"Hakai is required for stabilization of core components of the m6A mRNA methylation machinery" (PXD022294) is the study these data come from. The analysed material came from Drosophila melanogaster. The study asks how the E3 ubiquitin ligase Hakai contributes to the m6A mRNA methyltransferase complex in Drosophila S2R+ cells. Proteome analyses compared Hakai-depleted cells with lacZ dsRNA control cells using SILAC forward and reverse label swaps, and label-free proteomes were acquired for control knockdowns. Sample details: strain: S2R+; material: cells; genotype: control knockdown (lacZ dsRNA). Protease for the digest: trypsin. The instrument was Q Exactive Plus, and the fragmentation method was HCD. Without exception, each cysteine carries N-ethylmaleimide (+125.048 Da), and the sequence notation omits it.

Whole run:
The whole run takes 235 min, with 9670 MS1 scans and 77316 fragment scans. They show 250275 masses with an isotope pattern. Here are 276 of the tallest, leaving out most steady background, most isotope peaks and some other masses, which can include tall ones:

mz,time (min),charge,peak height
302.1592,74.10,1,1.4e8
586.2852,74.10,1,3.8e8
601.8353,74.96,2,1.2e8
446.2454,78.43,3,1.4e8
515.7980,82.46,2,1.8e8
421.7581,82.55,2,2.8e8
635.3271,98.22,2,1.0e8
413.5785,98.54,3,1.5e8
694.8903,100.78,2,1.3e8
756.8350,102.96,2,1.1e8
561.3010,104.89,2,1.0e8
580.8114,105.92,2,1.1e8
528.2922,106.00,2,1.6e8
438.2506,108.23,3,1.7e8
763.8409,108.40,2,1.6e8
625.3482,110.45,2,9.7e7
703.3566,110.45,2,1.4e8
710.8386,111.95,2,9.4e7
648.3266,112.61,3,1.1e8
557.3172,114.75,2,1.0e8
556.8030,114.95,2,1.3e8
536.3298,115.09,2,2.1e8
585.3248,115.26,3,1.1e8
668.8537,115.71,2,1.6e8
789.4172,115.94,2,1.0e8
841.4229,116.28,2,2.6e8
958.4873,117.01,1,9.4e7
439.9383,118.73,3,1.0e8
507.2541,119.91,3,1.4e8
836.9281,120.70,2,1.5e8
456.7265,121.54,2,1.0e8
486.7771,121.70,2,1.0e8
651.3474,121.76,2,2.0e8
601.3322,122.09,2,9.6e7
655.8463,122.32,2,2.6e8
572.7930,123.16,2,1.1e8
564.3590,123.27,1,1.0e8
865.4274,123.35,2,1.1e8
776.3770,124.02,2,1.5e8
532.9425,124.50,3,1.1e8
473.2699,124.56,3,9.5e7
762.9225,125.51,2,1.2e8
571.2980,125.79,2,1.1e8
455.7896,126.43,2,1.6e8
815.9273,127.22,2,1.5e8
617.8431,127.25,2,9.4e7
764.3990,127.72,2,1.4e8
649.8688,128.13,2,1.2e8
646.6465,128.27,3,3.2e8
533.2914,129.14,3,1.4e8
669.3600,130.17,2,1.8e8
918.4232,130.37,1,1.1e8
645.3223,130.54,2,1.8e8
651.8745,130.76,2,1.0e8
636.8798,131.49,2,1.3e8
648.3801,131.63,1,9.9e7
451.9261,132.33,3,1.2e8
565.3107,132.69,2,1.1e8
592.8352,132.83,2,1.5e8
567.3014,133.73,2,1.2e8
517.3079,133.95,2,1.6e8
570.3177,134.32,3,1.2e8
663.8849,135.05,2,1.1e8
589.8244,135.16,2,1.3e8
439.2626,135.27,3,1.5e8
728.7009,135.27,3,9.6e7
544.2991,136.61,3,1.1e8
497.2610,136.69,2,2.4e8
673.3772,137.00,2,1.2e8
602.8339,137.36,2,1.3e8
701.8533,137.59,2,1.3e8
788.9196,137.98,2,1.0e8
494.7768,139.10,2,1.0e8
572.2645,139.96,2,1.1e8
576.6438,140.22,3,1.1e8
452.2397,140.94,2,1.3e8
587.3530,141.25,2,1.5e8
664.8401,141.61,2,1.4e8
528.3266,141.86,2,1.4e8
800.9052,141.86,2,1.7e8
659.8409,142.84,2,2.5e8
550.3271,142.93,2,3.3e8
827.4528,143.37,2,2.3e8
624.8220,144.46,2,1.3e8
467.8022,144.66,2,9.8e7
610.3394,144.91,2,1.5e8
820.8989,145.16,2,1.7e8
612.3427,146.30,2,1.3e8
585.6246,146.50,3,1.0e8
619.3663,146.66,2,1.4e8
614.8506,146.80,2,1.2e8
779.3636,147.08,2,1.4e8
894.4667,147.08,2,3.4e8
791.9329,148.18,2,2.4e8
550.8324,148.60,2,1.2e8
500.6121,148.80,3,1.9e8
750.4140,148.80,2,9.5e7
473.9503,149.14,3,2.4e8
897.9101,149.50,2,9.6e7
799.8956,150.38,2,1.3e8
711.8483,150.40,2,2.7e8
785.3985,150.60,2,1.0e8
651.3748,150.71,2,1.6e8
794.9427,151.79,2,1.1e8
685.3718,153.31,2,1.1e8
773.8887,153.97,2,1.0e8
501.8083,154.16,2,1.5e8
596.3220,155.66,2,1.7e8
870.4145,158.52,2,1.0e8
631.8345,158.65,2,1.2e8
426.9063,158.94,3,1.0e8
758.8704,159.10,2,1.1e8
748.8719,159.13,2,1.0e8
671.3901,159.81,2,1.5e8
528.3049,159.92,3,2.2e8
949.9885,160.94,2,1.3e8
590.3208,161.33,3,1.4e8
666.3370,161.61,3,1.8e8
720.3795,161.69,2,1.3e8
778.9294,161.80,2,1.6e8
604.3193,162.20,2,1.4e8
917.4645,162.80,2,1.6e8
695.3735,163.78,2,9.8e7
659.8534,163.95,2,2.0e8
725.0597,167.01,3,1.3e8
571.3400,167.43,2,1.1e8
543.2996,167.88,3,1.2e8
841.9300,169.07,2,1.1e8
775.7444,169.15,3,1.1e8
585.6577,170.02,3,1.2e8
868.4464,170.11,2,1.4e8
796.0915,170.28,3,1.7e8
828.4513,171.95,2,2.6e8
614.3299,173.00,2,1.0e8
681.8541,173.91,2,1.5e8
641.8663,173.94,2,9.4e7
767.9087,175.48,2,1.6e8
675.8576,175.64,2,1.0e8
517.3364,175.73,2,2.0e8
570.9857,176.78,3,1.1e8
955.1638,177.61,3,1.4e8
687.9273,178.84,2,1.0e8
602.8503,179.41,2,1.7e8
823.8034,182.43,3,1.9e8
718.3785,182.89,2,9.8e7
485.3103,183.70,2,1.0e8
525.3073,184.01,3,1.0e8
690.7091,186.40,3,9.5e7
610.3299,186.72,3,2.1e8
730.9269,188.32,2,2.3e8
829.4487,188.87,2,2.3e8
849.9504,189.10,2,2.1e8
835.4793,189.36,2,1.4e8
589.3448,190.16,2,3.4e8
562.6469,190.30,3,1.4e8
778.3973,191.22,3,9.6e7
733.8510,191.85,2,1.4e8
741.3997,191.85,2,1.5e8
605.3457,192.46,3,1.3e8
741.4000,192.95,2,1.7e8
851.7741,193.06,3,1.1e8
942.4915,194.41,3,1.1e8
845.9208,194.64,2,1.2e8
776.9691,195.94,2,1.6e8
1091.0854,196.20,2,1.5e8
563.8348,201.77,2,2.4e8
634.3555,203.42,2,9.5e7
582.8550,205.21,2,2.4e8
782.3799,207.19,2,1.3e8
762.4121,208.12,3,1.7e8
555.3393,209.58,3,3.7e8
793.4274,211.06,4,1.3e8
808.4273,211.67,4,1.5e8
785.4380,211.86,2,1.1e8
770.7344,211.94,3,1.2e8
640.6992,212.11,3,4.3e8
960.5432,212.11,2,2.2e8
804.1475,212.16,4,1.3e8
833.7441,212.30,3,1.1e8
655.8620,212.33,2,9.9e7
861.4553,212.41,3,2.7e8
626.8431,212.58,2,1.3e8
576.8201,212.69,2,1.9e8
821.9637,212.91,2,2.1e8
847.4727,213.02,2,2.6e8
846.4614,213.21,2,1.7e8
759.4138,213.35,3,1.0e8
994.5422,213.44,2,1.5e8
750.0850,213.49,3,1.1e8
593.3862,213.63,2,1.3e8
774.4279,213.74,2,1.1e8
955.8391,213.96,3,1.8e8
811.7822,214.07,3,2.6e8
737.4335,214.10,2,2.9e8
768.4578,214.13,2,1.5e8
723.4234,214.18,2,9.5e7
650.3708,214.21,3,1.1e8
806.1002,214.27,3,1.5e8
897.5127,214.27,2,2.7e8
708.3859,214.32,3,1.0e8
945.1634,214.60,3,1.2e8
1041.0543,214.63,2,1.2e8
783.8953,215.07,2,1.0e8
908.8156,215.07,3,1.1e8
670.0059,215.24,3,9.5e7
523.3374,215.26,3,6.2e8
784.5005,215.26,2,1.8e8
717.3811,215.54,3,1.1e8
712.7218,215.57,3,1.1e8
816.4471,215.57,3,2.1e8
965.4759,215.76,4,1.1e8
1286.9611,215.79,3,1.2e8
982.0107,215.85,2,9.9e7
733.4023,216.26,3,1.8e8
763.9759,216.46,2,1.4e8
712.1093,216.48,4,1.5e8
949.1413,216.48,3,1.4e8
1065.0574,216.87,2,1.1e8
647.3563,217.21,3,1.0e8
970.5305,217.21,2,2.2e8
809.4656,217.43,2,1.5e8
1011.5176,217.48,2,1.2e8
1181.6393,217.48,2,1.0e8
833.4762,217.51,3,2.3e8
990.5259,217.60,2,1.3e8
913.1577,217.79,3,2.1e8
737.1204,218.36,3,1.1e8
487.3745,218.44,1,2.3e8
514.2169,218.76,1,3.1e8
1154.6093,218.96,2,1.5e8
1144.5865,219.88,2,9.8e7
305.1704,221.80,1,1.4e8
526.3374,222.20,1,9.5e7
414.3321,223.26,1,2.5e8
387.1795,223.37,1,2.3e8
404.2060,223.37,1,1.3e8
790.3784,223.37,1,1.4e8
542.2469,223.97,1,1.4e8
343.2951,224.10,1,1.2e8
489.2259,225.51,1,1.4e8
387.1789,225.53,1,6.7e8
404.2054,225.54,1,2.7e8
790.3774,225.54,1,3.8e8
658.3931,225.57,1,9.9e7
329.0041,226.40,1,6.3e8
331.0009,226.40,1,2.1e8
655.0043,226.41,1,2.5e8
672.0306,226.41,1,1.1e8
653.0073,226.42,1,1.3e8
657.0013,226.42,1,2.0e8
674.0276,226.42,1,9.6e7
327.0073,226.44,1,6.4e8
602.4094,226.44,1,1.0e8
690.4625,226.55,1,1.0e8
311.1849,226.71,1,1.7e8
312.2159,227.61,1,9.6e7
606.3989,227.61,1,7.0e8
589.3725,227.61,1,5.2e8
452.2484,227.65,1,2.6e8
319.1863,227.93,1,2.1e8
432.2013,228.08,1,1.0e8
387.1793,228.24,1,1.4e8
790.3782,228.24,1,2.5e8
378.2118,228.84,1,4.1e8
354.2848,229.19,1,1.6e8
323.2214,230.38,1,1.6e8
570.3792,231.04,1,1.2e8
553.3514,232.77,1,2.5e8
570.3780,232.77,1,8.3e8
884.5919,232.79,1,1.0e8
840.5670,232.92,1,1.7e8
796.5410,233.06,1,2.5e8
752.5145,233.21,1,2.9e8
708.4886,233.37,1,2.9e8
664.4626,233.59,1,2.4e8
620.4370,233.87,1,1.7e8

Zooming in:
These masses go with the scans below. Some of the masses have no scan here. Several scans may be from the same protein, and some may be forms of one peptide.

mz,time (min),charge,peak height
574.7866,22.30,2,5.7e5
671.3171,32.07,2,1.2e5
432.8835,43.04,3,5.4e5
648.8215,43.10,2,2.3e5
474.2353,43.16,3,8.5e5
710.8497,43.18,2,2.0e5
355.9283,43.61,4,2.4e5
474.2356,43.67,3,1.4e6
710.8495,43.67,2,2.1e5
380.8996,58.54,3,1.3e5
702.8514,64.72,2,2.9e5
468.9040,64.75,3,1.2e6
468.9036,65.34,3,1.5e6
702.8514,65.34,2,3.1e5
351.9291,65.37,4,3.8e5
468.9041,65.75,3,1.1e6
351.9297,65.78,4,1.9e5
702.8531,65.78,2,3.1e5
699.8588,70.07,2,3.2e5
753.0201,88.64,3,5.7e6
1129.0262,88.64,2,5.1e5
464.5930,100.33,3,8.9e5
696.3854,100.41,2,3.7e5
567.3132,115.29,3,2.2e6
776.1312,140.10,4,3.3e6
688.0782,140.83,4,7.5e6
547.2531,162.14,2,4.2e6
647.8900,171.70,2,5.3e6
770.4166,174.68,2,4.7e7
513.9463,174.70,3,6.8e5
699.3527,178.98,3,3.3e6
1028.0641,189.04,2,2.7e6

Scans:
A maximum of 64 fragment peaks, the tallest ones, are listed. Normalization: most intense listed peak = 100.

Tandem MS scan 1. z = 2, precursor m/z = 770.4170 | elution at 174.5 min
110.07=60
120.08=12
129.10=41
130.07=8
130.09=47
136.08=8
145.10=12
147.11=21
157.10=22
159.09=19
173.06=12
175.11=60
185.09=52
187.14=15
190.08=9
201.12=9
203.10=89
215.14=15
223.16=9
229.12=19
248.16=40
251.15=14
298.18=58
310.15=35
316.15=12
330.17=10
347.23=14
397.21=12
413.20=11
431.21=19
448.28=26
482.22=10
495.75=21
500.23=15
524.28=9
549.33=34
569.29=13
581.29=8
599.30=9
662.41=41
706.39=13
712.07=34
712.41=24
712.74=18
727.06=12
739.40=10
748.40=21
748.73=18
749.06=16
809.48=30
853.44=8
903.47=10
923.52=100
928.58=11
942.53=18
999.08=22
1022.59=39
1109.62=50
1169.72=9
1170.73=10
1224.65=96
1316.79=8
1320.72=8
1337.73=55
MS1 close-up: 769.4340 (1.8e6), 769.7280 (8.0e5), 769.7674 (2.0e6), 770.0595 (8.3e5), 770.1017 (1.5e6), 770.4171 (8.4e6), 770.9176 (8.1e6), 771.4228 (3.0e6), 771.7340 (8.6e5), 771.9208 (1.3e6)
Matched peaks: immonium F = 120.08, y1-H2O = 129.10, y1-NH3 = 130.09, y1 = 147.11, a2 = 175.11, b2-H2O = 185.09, TL-CO internal = 187.14, TV internal = 201.12, b2 = 203.10, TL internal = 215.14, LD internal = 229.12, y2 = 248.16, b3-H2O = 298.18, LDS internal = 316.15, TLD internal = 330.17, y3 = 347.23, b4-H2O = 413.20, b4 = 431.21, y4 = 448.28, b5-H2O = 500.23, y5 = 549.33, b6-H2O = 599.30, y6 = 662.41, y7 = 809.48, y8 = 923.52, y9 = 1022.59, y10 = 1109.62, y11 = 1224.65, y12 = 1337.73
Top hit: TTLDSVNFLTTVTK
P(correct): 0.99
Source protein: LD21067p (PAPLA1, Q9VLS7)

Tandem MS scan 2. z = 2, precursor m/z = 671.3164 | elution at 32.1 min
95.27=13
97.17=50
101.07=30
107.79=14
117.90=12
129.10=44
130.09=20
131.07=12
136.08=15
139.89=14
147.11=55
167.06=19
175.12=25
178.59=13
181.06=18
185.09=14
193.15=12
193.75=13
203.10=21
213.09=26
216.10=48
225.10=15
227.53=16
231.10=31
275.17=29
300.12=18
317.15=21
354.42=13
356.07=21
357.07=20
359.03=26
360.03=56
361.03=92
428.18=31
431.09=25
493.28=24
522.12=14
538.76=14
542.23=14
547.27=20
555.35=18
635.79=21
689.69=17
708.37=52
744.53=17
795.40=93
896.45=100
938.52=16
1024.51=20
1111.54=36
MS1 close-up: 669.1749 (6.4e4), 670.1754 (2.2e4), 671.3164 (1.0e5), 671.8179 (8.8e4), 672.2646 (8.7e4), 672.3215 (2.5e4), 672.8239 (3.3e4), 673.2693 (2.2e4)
Matched peaks: immonium Q = 101.07, y1-H2O = 129.10, y1-NH3 = 130.09, y1 = 147.11, a2 = 203.10, b2-H2O = 213.09, SQ internal = 216.10, b2 = 231.10, y2 = 275.17, b3-H2O = 300.12, TSQ internal = 317.15, b4-H2O = 428.18, y4 = 493.28, y10-H2O++ = 547.27, y6 = 708.37, y7 = 795.40, y8 = 896.45, y9 = 1024.51, y10 = 1111.54
Top hit: ETSQTSSQAFQK
P(correct): 0.99
Source protein: LD21067p (PAPLA1, Q9VLS7)

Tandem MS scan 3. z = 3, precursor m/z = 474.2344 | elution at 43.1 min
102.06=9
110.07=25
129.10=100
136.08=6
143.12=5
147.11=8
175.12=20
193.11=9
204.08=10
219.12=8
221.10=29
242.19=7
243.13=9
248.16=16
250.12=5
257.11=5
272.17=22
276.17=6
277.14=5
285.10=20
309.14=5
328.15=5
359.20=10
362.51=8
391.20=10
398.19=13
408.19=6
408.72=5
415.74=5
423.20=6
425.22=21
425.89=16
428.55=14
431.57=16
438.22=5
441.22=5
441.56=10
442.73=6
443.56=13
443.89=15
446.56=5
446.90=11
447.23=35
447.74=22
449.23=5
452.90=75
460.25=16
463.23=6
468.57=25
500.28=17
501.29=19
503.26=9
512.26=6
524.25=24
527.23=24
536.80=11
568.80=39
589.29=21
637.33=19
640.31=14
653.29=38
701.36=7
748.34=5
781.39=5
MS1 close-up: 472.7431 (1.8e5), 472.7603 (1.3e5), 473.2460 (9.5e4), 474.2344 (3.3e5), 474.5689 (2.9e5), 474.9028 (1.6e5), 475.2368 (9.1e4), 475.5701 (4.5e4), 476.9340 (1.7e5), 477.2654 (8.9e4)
Matched peaks: immonium E = 102.06, immonium H = 110.07, y1 = 175.12, b2-CH4SO = 221.10, a2 = 257.11, y2 = 276.17, b2 = 285.10, y3-CH4SO = 359.20, y6++ = 391.20, b3 = 398.19, y7-CH4SO++ = 415.74, y3 = 423.20, y10+++ = 425.22, y7++ = 447.74, b7++ = 449.23, parent-CH4SO+++ = 452.90, y4-CH4SO = 460.25, b4-CH4SO = 463.23, y8-H2O++ = 503.26, y8++ = 512.26, y4 = 524.25, b4 = 527.23, y9-CH4SO++ = 536.80, y9++ = 568.80, y5-CH4SO = 589.29, y10++ = 637.33, b5 = 640.31, y5 = 653.29, y6 = 781.39
Top hit: M[Oxidation]HLELKETM[Oxidation]TR
P(correct): 0.99
Source protein: LD21067p (PAPLA1, Q9VLS7)

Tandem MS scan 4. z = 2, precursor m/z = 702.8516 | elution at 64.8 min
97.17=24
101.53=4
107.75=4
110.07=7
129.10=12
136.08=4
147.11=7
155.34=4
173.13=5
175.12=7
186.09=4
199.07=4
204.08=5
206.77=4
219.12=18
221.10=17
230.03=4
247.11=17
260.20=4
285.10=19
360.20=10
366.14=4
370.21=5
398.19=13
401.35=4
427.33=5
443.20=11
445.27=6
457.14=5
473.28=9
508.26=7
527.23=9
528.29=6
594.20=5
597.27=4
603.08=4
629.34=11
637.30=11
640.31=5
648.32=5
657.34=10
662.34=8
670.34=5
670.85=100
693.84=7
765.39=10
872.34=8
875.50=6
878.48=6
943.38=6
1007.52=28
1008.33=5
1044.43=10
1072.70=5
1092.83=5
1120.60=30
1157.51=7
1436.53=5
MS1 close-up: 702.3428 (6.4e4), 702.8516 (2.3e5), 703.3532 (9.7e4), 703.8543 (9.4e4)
Relative to scan 3, the neutral mass is about 15.99 Da lighter. Shared peaks include scan 3's b2, b3, b4, b5 and y1. Moved by the same mass, divided by the ion's charge: scan 3's y4 to 508.26, y5 to 637.30, y6 to 765.39, y10++ to 629.34.
Matched peaks: immonium H = 110.07, y1 = 175.12, b2-CH4SO = 221.10, b2 = 285.10, b3 = 398.19, y4 = 508.26, b4 = 527.23, y10++ = 629.34, y5 = 637.30, b5 = 640.31, parent-CH4SO++ = 670.85, parent-H2O++ = 693.84, y6 = 765.39, y7 = 878.48, y8 = 1007.52, y9 = 1120.60
Top hit: M[Oxidation]HLELKETMTR
P(correct): 0.99
Source protein: LD21067p (PAPLA1, Q9VLS7)

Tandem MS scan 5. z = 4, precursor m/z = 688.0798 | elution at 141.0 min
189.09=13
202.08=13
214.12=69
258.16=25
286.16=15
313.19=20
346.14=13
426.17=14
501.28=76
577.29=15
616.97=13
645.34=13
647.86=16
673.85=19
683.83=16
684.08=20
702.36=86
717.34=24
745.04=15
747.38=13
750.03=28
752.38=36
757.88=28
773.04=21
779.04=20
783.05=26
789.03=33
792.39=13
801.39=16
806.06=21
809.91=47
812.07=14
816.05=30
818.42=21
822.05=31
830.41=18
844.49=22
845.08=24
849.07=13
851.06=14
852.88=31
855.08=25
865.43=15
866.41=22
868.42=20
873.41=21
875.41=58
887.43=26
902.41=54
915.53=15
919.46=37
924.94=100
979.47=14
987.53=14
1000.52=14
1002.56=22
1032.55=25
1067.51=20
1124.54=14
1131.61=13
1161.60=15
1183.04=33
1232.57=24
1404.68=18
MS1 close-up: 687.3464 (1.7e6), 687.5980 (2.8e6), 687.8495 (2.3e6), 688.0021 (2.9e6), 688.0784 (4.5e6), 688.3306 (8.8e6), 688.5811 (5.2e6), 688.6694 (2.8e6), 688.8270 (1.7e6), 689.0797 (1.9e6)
Matched peaks: no assignments
Top hit: no confident match

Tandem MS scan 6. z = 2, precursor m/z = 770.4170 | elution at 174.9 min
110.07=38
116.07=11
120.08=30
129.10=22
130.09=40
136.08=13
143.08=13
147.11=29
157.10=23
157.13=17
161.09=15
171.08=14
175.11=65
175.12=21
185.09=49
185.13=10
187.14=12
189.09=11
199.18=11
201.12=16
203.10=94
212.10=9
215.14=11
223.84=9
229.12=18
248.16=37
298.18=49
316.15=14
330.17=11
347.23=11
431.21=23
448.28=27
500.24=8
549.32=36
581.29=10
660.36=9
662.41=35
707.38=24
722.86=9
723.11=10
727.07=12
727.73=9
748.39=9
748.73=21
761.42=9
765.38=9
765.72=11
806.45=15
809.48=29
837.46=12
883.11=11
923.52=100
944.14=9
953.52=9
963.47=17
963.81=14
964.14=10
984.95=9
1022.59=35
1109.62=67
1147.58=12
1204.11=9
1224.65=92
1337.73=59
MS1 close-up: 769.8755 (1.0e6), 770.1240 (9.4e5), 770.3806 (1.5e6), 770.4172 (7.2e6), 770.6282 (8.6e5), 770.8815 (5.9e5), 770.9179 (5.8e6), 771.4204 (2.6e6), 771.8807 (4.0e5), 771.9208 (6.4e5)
The same precursor as scan 1 and at about the same time. Shared peaks include scan 1's y5, y6, y7, y8, y9, y10, y11 and y12.
Matched peaks: immonium F = 120.08, y1-H2O = 129.10, y1-NH3 = 130.09, y1 = 147.11, a2 = 175.11, b2-H2O = 185.09, TL-CO internal = 187.14, TV internal = 201.12, b2 = 203.10, TL internal = 215.14, LD internal = 229.12, y2 = 248.16, b3-H2O = 298.18, LDS internal = 316.15, TLD internal = 330.17, y3 = 347.23, b4 = 431.21, y4 = 448.28, b5-H2O = 500.24, y5 = 549.32, y12-H2O++ = 660.36, y6 = 662.41, parent-H2O++ = 761.42, y7 = 809.48, y8 = 923.52, y9 = 1022.59, y10 = 1109.62, y11 = 1224.65, y12 = 1337.73
Top hit: TTLDSVNFLTTVTK
P(correct): 0.99
Source protein: LD21067p (PAPLA1, Q9VLS7)

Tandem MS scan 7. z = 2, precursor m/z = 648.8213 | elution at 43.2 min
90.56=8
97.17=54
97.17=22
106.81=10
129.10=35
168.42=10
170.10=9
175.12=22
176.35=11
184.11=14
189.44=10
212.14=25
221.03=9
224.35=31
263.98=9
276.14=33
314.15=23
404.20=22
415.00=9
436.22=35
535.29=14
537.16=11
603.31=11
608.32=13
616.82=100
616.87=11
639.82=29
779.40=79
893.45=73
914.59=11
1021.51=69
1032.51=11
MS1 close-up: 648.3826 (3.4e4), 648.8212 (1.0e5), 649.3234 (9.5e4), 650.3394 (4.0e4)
Matched peaks: y1 = 175.12, b2-CH4SO = 212.14, b2 = 276.14, b3 = 404.20, y4 = 436.22, y5 = 535.29, parent-CH4SO++ = 616.82, parent-H2O++ = 639.82, y7 = 779.40, y8 = 893.45, y9 = 1021.51
Top hit: M[Oxidation]KQNPFVSSSR
P(correct): 0.99
Source protein: GEO07453p1 (RpL26, Q9VVU2)

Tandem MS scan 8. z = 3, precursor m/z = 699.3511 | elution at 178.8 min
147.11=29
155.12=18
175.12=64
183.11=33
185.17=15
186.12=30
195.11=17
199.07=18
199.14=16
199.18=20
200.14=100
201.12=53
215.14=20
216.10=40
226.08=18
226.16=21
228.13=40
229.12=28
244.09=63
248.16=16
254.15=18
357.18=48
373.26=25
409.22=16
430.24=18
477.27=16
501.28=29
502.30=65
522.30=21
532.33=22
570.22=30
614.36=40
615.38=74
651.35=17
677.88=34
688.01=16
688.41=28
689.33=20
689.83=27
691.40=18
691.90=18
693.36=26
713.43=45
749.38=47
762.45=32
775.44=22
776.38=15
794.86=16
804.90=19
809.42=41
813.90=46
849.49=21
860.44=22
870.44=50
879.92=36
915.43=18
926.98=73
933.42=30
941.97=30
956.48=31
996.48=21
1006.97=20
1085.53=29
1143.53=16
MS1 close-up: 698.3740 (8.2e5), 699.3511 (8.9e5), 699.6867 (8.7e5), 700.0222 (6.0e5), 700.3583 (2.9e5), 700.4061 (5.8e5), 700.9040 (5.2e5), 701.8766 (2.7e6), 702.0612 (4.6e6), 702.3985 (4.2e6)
Matched peaks: y1 = 175.12, a2 = 216.10, b2-H2O = 226.08, b2 = 244.09, b3 = 357.18, y3 = 409.22, y4 = 522.30, y5 = 651.35, parent-H2O+++ = 693.36, y12++ = 749.38, y13-H2O++ = 804.90, y7 = 809.42, y13++ = 813.90, y14++ = 870.44, y15++ = 926.98, y8 = 956.48, y9 = 1085.53
Top hit: NELIEHFKEFGTELYAR
P(correct): 0.99
Source protein: Uncharacterized protein, isoform A (Dmel\CG10254, Q9XZ32)

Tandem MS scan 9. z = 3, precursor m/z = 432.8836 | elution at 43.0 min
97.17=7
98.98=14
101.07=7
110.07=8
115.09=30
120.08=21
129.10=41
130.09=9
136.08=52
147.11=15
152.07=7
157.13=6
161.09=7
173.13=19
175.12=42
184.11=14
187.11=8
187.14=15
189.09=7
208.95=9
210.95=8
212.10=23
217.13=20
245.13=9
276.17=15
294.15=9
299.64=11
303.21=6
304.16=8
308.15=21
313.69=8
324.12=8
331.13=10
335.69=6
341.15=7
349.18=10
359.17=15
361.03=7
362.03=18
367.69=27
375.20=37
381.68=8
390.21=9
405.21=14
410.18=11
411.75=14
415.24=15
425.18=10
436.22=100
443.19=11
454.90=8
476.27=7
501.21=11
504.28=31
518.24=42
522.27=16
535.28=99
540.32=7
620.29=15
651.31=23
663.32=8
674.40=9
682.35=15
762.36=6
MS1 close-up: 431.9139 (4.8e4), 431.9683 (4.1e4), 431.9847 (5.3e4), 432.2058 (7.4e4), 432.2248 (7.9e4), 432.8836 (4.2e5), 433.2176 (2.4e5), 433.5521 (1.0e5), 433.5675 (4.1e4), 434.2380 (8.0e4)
The same neutral mass as scan 7, at another charge and at about the same time. The peaks in common include scan 7's y1, y4 and y5.
Matched peaks: immonium Q = 101.07, immonium F = 120.08, y1 = 175.12, b5-NH3++ = 299.64, b5++ = 308.15, y3 = 349.18, NPF internal = 359.17, b6++ = 381.68, y7++ = 390.21, y4 = 436.22, b4-NH3 = 501.21, b4 = 518.24, y5 = 535.28, y6 = 682.35, b6 = 762.36
Top hit: M[Oxidation]KQNPFVSSSR
P(correct): 0.99
Source protein: GEO07453p1 (RpL26, Q9VVU2)

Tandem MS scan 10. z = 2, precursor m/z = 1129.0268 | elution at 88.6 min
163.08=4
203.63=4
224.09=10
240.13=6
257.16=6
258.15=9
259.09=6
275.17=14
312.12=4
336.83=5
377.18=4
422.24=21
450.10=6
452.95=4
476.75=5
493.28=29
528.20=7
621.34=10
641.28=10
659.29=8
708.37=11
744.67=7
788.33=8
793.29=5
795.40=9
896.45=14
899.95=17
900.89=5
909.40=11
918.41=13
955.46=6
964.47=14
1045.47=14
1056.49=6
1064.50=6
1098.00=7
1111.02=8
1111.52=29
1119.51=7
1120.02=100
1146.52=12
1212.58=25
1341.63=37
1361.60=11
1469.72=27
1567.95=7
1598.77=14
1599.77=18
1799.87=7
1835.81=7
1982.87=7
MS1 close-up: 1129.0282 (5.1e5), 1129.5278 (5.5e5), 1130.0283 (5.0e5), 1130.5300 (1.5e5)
Relative to scan 2, this peptide measures about 915.42 Da heavier. Shared peaks include that scan's y2, y4, y6, y7 and y8. Moved by the same mass: scan 2's b2 to 1146.52 (b10 here).
Matched peaks: y2-H2O = 257.16, y2-NH3 = 258.15, EE internal = 259.09, y2 = 275.17, b3-H2O = 312.12, y3 = 422.24, y4 = 493.28, b5-H2O = 528.20, y5 = 621.34, b6-H2O = 641.28, b6 = 659.29, y6 = 708.37, b7 = 788.33, y7 = 795.40, y8 = 896.45, y16++ = 899.95, b17-H2O++ = 909.40, b17++ = 918.41, y17-H2O++ = 955.46, y17++ = 964.47, b9 = 1045.47, y19++ = 1064.50, parent-H2O++ = 1120.02, b10 = 1146.52, y11 = 1212.58, y12 = 1341.63, b12 = 1361.60, y13 = 1469.72, y14 = 1598.77, y14 isotope = 1599.77, b17 = 1835.81, b18 = 1982.87
Top hit: EAEESLEKETSQTSSQAFQK
P(correct): 0.99
Source protein: LD21067p (PAPLA1, Q9VLS7)

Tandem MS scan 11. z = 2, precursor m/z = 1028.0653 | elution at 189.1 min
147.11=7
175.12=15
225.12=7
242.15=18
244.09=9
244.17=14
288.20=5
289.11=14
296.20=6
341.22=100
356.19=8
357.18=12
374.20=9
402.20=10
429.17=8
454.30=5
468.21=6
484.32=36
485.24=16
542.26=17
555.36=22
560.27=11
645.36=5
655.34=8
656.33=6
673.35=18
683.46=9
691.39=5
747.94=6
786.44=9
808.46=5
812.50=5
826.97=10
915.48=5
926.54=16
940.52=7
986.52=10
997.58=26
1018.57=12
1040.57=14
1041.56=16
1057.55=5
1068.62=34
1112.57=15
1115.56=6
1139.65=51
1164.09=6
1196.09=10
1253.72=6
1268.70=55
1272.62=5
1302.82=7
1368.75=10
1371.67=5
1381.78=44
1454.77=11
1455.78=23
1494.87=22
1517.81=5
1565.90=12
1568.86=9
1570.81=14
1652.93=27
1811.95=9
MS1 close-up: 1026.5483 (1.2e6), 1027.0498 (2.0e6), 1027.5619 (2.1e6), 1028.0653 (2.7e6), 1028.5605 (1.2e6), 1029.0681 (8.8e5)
Matched peaks: no assignments
Top hit: no reliable match
Seems to contain ions of: IQNELSDIVTEEVQIPPK (2+, m/z 1026.54): y1 = 147.11, b2 = 242.15, y2 = 244.17, y3 = 341.22, b3 = 356.19, y4 = 454.30, b4 = 485.24, y9 = 1040.57, b12 = 1371.67, y13 = 1454.77

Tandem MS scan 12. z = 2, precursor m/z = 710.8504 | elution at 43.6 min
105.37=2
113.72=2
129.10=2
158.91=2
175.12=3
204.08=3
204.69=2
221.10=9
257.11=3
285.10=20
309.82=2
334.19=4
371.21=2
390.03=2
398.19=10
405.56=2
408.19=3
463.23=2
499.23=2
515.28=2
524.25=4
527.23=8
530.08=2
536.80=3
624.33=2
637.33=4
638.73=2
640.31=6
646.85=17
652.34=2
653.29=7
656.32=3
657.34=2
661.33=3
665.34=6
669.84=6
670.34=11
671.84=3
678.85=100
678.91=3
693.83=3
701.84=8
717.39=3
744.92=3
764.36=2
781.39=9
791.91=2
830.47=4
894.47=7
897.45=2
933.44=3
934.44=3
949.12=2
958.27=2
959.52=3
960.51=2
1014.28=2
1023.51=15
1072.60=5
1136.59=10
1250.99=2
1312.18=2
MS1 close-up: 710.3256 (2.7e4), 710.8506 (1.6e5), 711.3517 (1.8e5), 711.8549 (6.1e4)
Same neutral mass as scan 3, in a different charge state. The peaks in common include scan 3's b3, b4, b5, y1, y4, y5, y6 and y10++.
Matched peaks: y1 = 175.12, b2-CH4SO = 221.10, a2 = 257.11, b2 = 285.10, b3-CH4SO = 334.19, b3 = 398.19, b4-CH4SO = 463.23, a4 = 499.23, y4 = 524.25, b4 = 527.23, y10++ = 637.33, b5 = 640.31, y5 = 653.29, parent-CH4SO++ = 678.85, parent-H2O++ = 701.84, y6-CH4SO = 717.39, y6-NH3 = 764.36, y6 = 781.39, y7-CH4SO = 830.47, y7 = 894.47, b7 = 897.45, y8-CH4SO = 959.52, y8 = 1023.51, y9-CH4SO = 1072.60, y9 = 1136.59
Top hit: M[Oxidation]HLELKETM[Oxidation]TR
P(correct): 0.99
Source protein: LD21067p (PAPLA1, Q9VLS7)

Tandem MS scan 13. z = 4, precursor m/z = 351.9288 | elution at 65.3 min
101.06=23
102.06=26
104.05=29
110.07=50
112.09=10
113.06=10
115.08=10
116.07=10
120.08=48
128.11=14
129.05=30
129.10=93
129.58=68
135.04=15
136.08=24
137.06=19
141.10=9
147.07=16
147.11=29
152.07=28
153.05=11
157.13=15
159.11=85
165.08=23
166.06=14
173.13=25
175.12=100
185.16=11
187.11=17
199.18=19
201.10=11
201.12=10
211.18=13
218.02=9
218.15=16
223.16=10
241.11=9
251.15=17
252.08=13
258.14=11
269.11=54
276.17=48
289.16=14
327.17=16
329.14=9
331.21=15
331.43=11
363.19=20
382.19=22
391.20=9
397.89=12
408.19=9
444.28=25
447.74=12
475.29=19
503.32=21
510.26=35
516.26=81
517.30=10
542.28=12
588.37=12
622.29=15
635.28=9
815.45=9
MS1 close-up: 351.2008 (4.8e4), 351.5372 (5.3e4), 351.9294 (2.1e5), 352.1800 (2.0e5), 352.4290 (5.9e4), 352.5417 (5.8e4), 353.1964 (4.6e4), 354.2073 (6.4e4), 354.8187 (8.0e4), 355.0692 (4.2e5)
Against scan 3, the neutral mass is about 16.00 Da lighter. The peaks in common include scan 3's y1, y2, y6++ and y7++. Moved by the same mass: that scan's b2 to 269.11, b3 to 382.19.
Matched peaks: immonium E = 102.06, immonium M = 104.05, immonium H = 110.07, immonium R-NH3 = 112.09, y2-H2O++ = 129.58, y1 = 175.12, a2 = 241.11, b2 = 269.11, y2 = 276.17, b3 = 382.19, y6++ = 391.20, y7++ = 447.74, y5-H2O = 635.28
Top hit: MHLELKETM[Oxidation]TR
P(correct): 0.99
Source protein: LD21067p (PAPLA1, Q9VLS7)

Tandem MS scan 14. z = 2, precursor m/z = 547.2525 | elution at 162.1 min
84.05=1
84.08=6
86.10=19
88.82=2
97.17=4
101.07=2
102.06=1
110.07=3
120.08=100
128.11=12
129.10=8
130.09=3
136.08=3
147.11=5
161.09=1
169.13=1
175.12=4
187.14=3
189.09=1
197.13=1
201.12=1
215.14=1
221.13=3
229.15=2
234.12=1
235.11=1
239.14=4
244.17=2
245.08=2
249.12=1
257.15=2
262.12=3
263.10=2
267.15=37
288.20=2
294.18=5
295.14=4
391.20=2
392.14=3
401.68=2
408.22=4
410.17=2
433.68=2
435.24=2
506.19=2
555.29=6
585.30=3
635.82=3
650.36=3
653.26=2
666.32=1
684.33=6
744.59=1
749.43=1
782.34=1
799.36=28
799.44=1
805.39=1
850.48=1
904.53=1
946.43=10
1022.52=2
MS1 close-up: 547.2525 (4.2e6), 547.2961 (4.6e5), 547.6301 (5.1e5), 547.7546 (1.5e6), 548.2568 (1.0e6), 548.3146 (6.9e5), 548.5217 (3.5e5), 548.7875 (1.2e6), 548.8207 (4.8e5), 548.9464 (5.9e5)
Matched peaks: immonium E-H2O = 84.05, immonium K-NH3 = 84.08, immonium E = 102.06, immonium F = 120.08, y1-H2O = 129.10, y1-NH3 = 130.09, y1 = 147.11, FN-CO internal = 234.12, FD-CO internal = 235.11, DE internal = 245.08, FN internal = 262.12, FD internal = 263.10, a2 = 267.15, y2 = 294.18, b2 = 295.14, y3-NH3 = 391.20, FDE internal = 392.14, y3 = 408.22, b3 = 410.17, DEFN internal = 506.19, y4 = 555.29, y5-H2O = 666.32, y5 = 684.33, y6-NH3 = 782.34, y6 = 799.36, y7 = 946.43
Top hit: FFDEFNFK
P(correct): 0.99
Source protein: Uncharacterized protein, isoform A (Dmel\CG10254, Q9XZ32)

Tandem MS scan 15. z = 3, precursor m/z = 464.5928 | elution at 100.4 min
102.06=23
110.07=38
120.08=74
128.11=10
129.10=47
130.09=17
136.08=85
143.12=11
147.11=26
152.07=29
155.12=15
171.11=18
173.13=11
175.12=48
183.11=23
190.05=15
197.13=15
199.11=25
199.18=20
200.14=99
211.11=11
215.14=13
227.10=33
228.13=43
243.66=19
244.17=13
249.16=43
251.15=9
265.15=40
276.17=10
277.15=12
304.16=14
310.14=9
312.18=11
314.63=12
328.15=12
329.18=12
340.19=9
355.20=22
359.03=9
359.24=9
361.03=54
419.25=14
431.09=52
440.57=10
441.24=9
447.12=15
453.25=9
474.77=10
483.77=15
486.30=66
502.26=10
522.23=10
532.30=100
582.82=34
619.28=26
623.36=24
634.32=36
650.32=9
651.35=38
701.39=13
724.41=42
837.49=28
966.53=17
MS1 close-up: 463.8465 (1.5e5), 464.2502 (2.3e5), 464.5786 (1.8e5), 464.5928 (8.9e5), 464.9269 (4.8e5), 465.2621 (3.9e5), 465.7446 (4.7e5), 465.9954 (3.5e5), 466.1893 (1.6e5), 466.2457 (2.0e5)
Matched peaks: immonium E = 102.06, immonium H = 110.07, TP-CO internal = 171.11, y1 = 175.12, LT-H2O internal = 197.13, TP internal = 199.11, a2 = 200.14, b2-NH3 = 211.11, LT internal = 215.14, PE internal = 227.10, b2 = 228.13, y4++ = 243.66, y2 = 276.17, y5++ = 312.18, TPE internal = 328.15, b3 = 329.18, PEI internal = 340.19, y9+++ = 355.20, y7++ = 419.25, LTPE internal = 441.24, y8-H2O++ = 474.77, y8++ = 483.77, y4 = 486.30, b9++ = 502.26, y9++ = 532.30, y10++ = 582.82, y5 = 623.36, y6 = 724.41, y7 = 837.49, y8 = 966.53
Top hit: NLTPEITHPLTR
P(correct): 0.99
Source protein: Uncharacterized protein, isoform A (Dmel\CG10254, Q9XZ32)

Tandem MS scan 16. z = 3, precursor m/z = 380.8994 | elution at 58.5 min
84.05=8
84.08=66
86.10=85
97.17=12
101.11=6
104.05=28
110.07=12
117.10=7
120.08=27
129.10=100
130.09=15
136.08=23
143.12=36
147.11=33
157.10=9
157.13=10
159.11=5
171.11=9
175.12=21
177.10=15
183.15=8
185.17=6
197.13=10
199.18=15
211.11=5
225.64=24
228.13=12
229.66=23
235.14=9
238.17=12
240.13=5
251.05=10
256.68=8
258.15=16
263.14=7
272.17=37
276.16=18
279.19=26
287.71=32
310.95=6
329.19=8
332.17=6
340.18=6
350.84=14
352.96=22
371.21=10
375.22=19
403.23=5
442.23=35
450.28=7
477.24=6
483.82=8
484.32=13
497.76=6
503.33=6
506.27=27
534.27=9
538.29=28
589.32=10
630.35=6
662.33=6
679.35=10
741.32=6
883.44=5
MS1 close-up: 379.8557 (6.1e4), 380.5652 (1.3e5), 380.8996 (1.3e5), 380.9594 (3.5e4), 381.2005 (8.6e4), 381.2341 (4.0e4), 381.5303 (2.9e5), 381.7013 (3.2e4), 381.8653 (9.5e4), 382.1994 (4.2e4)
Matched peaks: immonium E-H2O = 84.05, immonium K-NH3 = 84.08, a1 = 101.11, immonium F = 120.08, b2++ = 129.10, y1-NH3 = 130.09, immonium Y = 136.08, y1 = 147.11, y2-H2O = 258.15, y2 = 276.16, y3 = 375.22, b4 = 503.33, y4 = 538.29
Top hit: KKFVVYVEK with an M+1 precursor
P(correct): 0.99
Source protein: GEO07453p1 (RpL26, Q9VVU2)

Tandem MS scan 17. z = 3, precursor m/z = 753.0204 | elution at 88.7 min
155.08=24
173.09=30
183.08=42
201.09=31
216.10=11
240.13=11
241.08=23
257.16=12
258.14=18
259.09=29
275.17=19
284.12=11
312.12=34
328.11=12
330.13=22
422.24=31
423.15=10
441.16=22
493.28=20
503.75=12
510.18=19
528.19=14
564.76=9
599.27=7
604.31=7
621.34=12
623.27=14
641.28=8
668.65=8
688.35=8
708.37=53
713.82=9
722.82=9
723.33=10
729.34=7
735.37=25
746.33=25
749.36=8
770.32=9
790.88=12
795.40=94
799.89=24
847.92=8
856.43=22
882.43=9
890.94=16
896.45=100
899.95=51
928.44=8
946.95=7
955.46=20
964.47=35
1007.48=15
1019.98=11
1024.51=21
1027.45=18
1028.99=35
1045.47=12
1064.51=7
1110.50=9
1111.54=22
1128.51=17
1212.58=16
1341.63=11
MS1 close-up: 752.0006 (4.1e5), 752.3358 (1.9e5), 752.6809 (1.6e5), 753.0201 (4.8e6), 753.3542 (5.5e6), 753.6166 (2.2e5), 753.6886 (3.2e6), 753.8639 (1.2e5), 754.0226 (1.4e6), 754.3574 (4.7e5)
The same neutral mass as scan 10, at another charge and at about the same time. Shared peaks include scan 10's y6, y7, y8, y11, y12, y16++, y17++ and y19++.
Matched peaks: a2 = 173.09, b2-H2O = 183.08, b2 = 201.09, SQ internal = 216.10, EE-H2O internal = 241.08, y2-H2O = 257.16, y2-NH3 = 258.14, EE internal = 259.09, y2 = 275.17, b3-H2O = 312.12, b3 = 330.13, y3 = 422.24, b4-H2O = 441.16, y4 = 493.28, y9-H2O++ = 503.75, b5-H2O = 528.19, b10-H2O++ = 564.76, y5-NH3 = 604.31, y5 = 621.34, b6-H2O = 641.28, y6 = 708.37, b13-H2O++ = 722.82, b13-H2O++ isotope = 723.33, y13++ = 735.37, b7-H2O = 770.32, y14-H2O++ = 790.88, y7 = 795.40, y14++ = 799.89, y15-NH3++ = 847.92, y15++ = 856.43, y16-H2O++ = 890.94, y8 = 896.45, y16++ = 899.95, y17-H2O++ = 955.46, y17++ = 964.47, y9-NH3 = 1007.48, y18-H2O++ = 1019.98, y9 = 1024.51, b9-H2O = 1027.45, y18++ = 1028.99, b9 = 1045.47, y19++ = 1064.51, y10 = 1111.54, b10-H2O = 1128.51, y11 = 1212.58, y12 = 1341.63
Top hit: EAEESLEKETSQTSSQAFQK
P(correct): 0.99
Source protein: LD21067p (PAPLA1, Q9VLS7)

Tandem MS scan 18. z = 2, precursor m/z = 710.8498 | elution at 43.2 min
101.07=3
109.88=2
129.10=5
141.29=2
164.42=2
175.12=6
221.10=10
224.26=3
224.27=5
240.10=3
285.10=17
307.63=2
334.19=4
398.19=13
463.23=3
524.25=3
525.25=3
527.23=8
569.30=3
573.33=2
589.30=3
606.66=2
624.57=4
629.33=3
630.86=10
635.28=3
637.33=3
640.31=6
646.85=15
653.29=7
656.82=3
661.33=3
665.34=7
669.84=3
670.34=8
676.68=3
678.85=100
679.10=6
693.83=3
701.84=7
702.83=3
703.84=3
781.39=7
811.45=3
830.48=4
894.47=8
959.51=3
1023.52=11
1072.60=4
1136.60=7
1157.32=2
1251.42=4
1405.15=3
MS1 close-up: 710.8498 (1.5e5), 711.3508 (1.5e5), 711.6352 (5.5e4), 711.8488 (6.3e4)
The same precursor as scan 12 and at about the same time. Recurring here: that scan's y1, y4, y5, y6, y7, y8, y9 and y10++.
Matched peaks: y1 = 175.12, b2-CH4SO = 221.10, b2 = 285.10, b3-CH4SO = 334.19, b3 = 398.19, b4-CH4SO = 463.23, y4 = 524.25, b4 = 527.23, y5-CH4SO = 589.30, y5-H2O = 635.28, y10++ = 637.33, b5 = 640.31, y5 = 653.29, parent-CH4SO++ = 678.85, parent-H2O++ = 701.84, y6 = 781.39, y7-CH4SO = 830.48, y7 = 894.47, y8 = 1023.52, y9-CH4SO = 1072.60, y9 = 1136.60
Top hit: M[Oxidation]HLELKETM[Oxidation]TR
P(correct): 0.99
Source protein: LD21067p (PAPLA1, Q9VLS7)

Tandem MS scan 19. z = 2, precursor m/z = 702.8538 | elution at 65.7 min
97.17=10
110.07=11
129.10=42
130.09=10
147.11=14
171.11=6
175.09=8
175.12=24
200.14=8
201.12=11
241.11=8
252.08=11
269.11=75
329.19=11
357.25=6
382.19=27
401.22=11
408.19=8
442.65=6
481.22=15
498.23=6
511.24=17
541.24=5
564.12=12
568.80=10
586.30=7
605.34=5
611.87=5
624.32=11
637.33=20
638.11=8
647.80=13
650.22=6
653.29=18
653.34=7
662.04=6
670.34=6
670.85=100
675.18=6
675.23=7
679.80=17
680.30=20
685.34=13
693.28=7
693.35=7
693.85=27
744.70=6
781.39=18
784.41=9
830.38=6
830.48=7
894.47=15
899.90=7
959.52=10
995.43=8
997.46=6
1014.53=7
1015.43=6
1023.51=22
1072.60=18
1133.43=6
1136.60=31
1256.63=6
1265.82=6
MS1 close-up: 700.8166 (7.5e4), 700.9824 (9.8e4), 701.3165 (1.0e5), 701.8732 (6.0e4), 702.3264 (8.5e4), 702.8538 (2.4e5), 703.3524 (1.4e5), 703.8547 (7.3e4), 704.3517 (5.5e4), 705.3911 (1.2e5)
Same neutral mass as scan 13, at another charge and at about the same time. Shared peaks include that scan's b2, b3 and y1.
Matched peaks: immonium H = 110.07, y1 = 175.12, a2 = 241.11, b2 = 269.11, b3 = 382.19, b4 = 511.24, y9++ = 568.80, y10-CH4SO++ = 605.34, b5 = 624.32, y10++ = 637.33, y5 = 653.29, parent-CH4SO++ = 670.85, parent-H2O++ = 693.85, y6 = 781.39, y7-CH4SO = 830.48, y7 = 894.47, y8-CH4SO = 959.52, y8 = 1023.51, y9-CH4SO = 1072.60, y9 = 1136.60, y10-NH3 = 1256.63
Top hit: MHLELKETM[Oxidation]TR
P(correct): 0.99
Source protein: LD21067p (PAPLA1, Q9VLS7)

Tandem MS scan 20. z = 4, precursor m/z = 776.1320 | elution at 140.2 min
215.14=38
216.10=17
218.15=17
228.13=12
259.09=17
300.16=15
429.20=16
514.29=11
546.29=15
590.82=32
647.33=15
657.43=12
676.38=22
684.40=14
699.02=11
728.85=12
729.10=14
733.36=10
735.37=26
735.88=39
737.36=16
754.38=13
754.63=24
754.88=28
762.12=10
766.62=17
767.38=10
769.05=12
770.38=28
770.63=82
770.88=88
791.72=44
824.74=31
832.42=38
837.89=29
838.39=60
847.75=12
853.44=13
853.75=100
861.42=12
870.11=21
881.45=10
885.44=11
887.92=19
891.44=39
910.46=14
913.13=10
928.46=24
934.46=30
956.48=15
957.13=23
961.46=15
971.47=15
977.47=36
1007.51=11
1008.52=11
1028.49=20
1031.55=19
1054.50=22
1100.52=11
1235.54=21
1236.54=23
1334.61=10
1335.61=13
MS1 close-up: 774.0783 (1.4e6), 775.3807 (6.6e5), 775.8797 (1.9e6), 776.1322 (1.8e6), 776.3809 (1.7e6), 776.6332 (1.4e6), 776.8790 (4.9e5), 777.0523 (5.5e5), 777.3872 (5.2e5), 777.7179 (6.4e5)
Matched peaks: b3 = 300.16, b4 = 429.20, y11++ = 676.38, y17+++ = 699.02, y24++++ = 733.36, y18+++ = 737.36, y19+++ = 791.72, y20+++ = 824.74, y21+++ = 853.75, b8 = 891.44, y15++ = 910.46, y23+++ = 934.46, y24+++ = 977.47
Top hit: GLEELSVYDM[Oxidation]KDHTDYQYRPGTVVIR with an M+1 precursor
P(correct): 0.80
Source protein: Uncharacterized protein, isoform A (Dmel\CG10254, Q9XZ32), if the peptide is right

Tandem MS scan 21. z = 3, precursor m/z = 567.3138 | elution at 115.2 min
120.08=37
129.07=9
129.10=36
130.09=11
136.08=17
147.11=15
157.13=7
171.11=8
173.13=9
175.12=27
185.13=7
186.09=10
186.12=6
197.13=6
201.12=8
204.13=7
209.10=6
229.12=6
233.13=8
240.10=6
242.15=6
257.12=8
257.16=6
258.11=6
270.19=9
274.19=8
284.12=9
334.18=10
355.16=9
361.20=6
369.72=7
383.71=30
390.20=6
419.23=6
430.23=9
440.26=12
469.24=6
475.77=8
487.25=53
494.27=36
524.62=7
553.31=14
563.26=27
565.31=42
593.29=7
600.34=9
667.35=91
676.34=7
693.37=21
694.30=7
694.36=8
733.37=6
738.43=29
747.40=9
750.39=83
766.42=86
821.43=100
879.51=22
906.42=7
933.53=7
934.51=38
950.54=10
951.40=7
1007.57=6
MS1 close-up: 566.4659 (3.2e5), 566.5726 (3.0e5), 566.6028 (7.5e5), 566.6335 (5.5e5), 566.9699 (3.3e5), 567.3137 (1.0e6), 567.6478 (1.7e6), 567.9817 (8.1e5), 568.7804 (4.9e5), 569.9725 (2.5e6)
Matched peaks: AG internal = 129.07, immonium Y = 136.08, LA-CO internal = 157.13, y1 = 175.12, LA internal = 185.13, GQ internal = 186.09, LAG internal = 242.15, AGQ internal = 257.12, y2-NH3 = 257.16, b2 = 270.19, y2 = 274.19, PGE internal = 284.12, b6++ = 334.18, b7++ = 383.71, b8++ = 440.26, b9++ = 475.77, y4 = 494.27, b5 = 553.31, y5 = 565.31, b6 = 667.35, y6-NH3 = 676.34, y6 = 693.37, y7-NH3 = 733.37, a7 = 738.43, y7 = 750.39, b7 = 766.42, y8 = 821.43, b8 = 879.51, y9 = 934.51, b9 = 950.54, b10 = 1007.57
Top hit: RLPGENVLAGQAGYVR
P(correct): 0.99
Source protein: Uncharacterized protein, isoform A (Dmel\CG10254, Q9XZ32)

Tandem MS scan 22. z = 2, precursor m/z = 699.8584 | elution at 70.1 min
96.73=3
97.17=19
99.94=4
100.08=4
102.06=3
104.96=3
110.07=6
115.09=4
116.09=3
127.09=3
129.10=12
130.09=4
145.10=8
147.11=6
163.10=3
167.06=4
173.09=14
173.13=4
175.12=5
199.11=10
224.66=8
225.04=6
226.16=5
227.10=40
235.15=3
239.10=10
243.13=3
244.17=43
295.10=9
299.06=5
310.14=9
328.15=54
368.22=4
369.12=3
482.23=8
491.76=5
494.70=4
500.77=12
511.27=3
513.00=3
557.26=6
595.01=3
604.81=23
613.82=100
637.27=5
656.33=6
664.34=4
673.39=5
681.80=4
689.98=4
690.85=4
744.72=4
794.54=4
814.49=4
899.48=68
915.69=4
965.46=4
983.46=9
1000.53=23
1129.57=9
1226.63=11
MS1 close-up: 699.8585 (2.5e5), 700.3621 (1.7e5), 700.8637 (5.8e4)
Matched peaks: immonium E = 102.06, y1-H2O = 129.10, y1-NH3 = 130.09, a2 = 145.10, y1 = 147.11, b2 = 173.09, TP internal = 199.11, y2-H2O = 226.16, PE internal = 227.10, y2 = 244.17, TPE-H2O internal = 310.14, TPE internal = 328.15, b5-H2O = 482.23, y10-H2O++ = 491.76, y10++ = 500.77, PETSAA internal = 557.26, y12-H2O++ = 604.81, y12++ = 613.82, y13++ = 664.34, y7 = 673.39, parent-H2O++ = 690.85, y9 = 899.48, y10 = 1000.53, y11 = 1129.57, y12 = 1226.63
Top hit: ATPETPETSAAVPK
P(correct): 0.99
Source protein: Uncharacterized protein, isoform A (Dmel\CG10254, Q9XZ32)

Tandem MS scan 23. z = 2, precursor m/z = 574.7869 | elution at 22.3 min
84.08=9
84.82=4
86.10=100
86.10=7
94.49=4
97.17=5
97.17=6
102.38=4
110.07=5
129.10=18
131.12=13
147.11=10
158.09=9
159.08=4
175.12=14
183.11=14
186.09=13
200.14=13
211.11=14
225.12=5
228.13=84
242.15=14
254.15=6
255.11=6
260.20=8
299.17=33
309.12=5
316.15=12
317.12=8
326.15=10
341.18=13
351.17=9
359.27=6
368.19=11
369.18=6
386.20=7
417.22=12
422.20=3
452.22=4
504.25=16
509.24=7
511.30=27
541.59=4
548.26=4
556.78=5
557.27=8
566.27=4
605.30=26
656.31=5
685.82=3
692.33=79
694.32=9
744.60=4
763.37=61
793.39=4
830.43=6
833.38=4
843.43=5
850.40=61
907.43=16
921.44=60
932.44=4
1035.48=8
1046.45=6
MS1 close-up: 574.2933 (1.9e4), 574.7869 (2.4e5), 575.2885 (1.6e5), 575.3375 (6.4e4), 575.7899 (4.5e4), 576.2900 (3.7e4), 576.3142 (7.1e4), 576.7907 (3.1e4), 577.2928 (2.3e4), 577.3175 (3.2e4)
Matched peaks: immonium L/I = 86.10, y1-NH3 = 158.09, AS internal = 159.08, y1 = 175.12, NA internal = 186.09, a2 = 200.14, b2-NH3 = 211.11, b2 = 228.13, b3 = 299.17, b4-H2O = 368.19, b4-NH3 = 369.18, b4 = 386.20, y4 = 417.22, y10-H2O++ = 452.22, y5 = 504.25, y11-H2O++ = 509.24, parent-NH3++ = 566.27, y6 = 605.30, y7 = 692.33, y8 = 763.37, y9-NH3 = 833.38, y9 = 850.40, y10 = 921.44, y11 = 1035.48
Top hit: LNASASTSGNAR
P(correct): 0.99
Source protein: Uncharacterized protein, isoform A (Dmel\CG10254, Q9XZ32)

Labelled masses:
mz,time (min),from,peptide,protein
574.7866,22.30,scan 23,LNASASTSGNAR,"Uncharacterized protein, isoform A (Q9XZ32)"
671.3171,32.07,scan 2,ETSQTSSQAFQK,PAPLA1
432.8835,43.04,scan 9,M[Oxidation]KQNPFVSSSR,RpL26
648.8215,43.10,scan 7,M[Oxidation]KQNPFVSSSR,RpL26
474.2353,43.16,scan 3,M[Oxidation]HLELKETM[Oxidation]TR,PAPLA1
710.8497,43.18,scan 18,M[Oxidation]HLELKETM[Oxidation]TR,PAPLA1
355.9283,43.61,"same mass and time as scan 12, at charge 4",M[Oxidation]HLELKETM[Oxidation]TR,PAPLA1
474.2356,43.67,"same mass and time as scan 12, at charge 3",M[Oxidation]HLELKETM[Oxidation]TR,PAPLA1
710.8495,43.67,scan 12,M[Oxidation]HLELKETM[Oxidation]TR,PAPLA1
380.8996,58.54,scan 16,KKFVVYVEK with an M+1 precursor,RpL26
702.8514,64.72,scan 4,M[Oxidation]HLELKETMTR,PAPLA1
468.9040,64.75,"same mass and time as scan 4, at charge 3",M[Oxidation]HLELKETMTR,PAPLA1
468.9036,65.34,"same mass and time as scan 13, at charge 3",MHLELKETM[Oxidation]TR,PAPLA1
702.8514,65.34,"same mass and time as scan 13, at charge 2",MHLELKETM[Oxidation]TR,PAPLA1
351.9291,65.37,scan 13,MHLELKETM[Oxidation]TR,PAPLA1
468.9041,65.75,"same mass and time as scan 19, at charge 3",MHLELKETM[Oxidation]TR,PAPLA1
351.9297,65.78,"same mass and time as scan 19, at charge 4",MHLELKETM[Oxidation]TR,PAPLA1
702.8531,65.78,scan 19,MHLELKETM[Oxidation]TR,PAPLA1
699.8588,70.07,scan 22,ATPETPETSAAVPK,"Uncharacterized protein, isoform A (Q9XZ32)"
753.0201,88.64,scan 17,EAEESLEKETSQTSSQAFQK,PAPLA1
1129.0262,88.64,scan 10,EAEESLEKETSQTSSQAFQK,PAPLA1
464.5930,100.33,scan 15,NLTPEITHPLTR,"Uncharacterized protein, isoform A (Q9XZ32)"
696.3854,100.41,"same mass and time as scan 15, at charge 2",NLTPEITHPLTR,"Uncharacterized protein, isoform A (Q9XZ32)"
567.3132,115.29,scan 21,RLPGENVLAGQAGYVR,"Uncharacterized protein, isoform A (Q9XZ32)"
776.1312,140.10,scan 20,GLEELSVYDM[Oxidation]KDHTDYQYRPGTVVIR with an M+1 precursor (uncertain),"Uncharacterized protein, isoform A (Q9XZ32), if the peptide is right"
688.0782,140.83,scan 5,not assigned,-
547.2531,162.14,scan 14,FFDEFNFK,"Uncharacterized protein, isoform A (Q9XZ32)"
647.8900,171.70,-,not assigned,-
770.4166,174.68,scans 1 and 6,TTLDSVNFLTTVTK,PAPLA1
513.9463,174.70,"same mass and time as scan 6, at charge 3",TTLDSVNFLTTVTK,PAPLA1
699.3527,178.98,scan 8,NELIEHFKEFGTELYAR,"Uncharacterized protein, isoform A (Q9XZ32)"
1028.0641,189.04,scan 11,not assigned,-

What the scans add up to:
- Scans 1, 2, 3, 4, 6, 10, 12, 13, 17, 18 and 19: 4 peptides of LD21067p (PAPLA1, Q9VLS7). These scans cover residues 1831-1841, 1856-1869 and 1873-1892 of its 2016 residues.
- Scans 7, 9 and 16: 2 peptides of GEO07453p1 (RpL26, Q9VVU2). These scans cover residues 1-11 and 76-84 of its 149 residues.
- Scans 8, 14, 15, 21, 22 and 23: 6 peptides of Uncharacterized protein, isoform A (Dmel\CG10254, Q9XZ32). These scans cover residues 159-174, 282-293, 405-416, 799-806, 828-841 and 1293-1309 of its 1398 residues. Scan 20 may belong here too.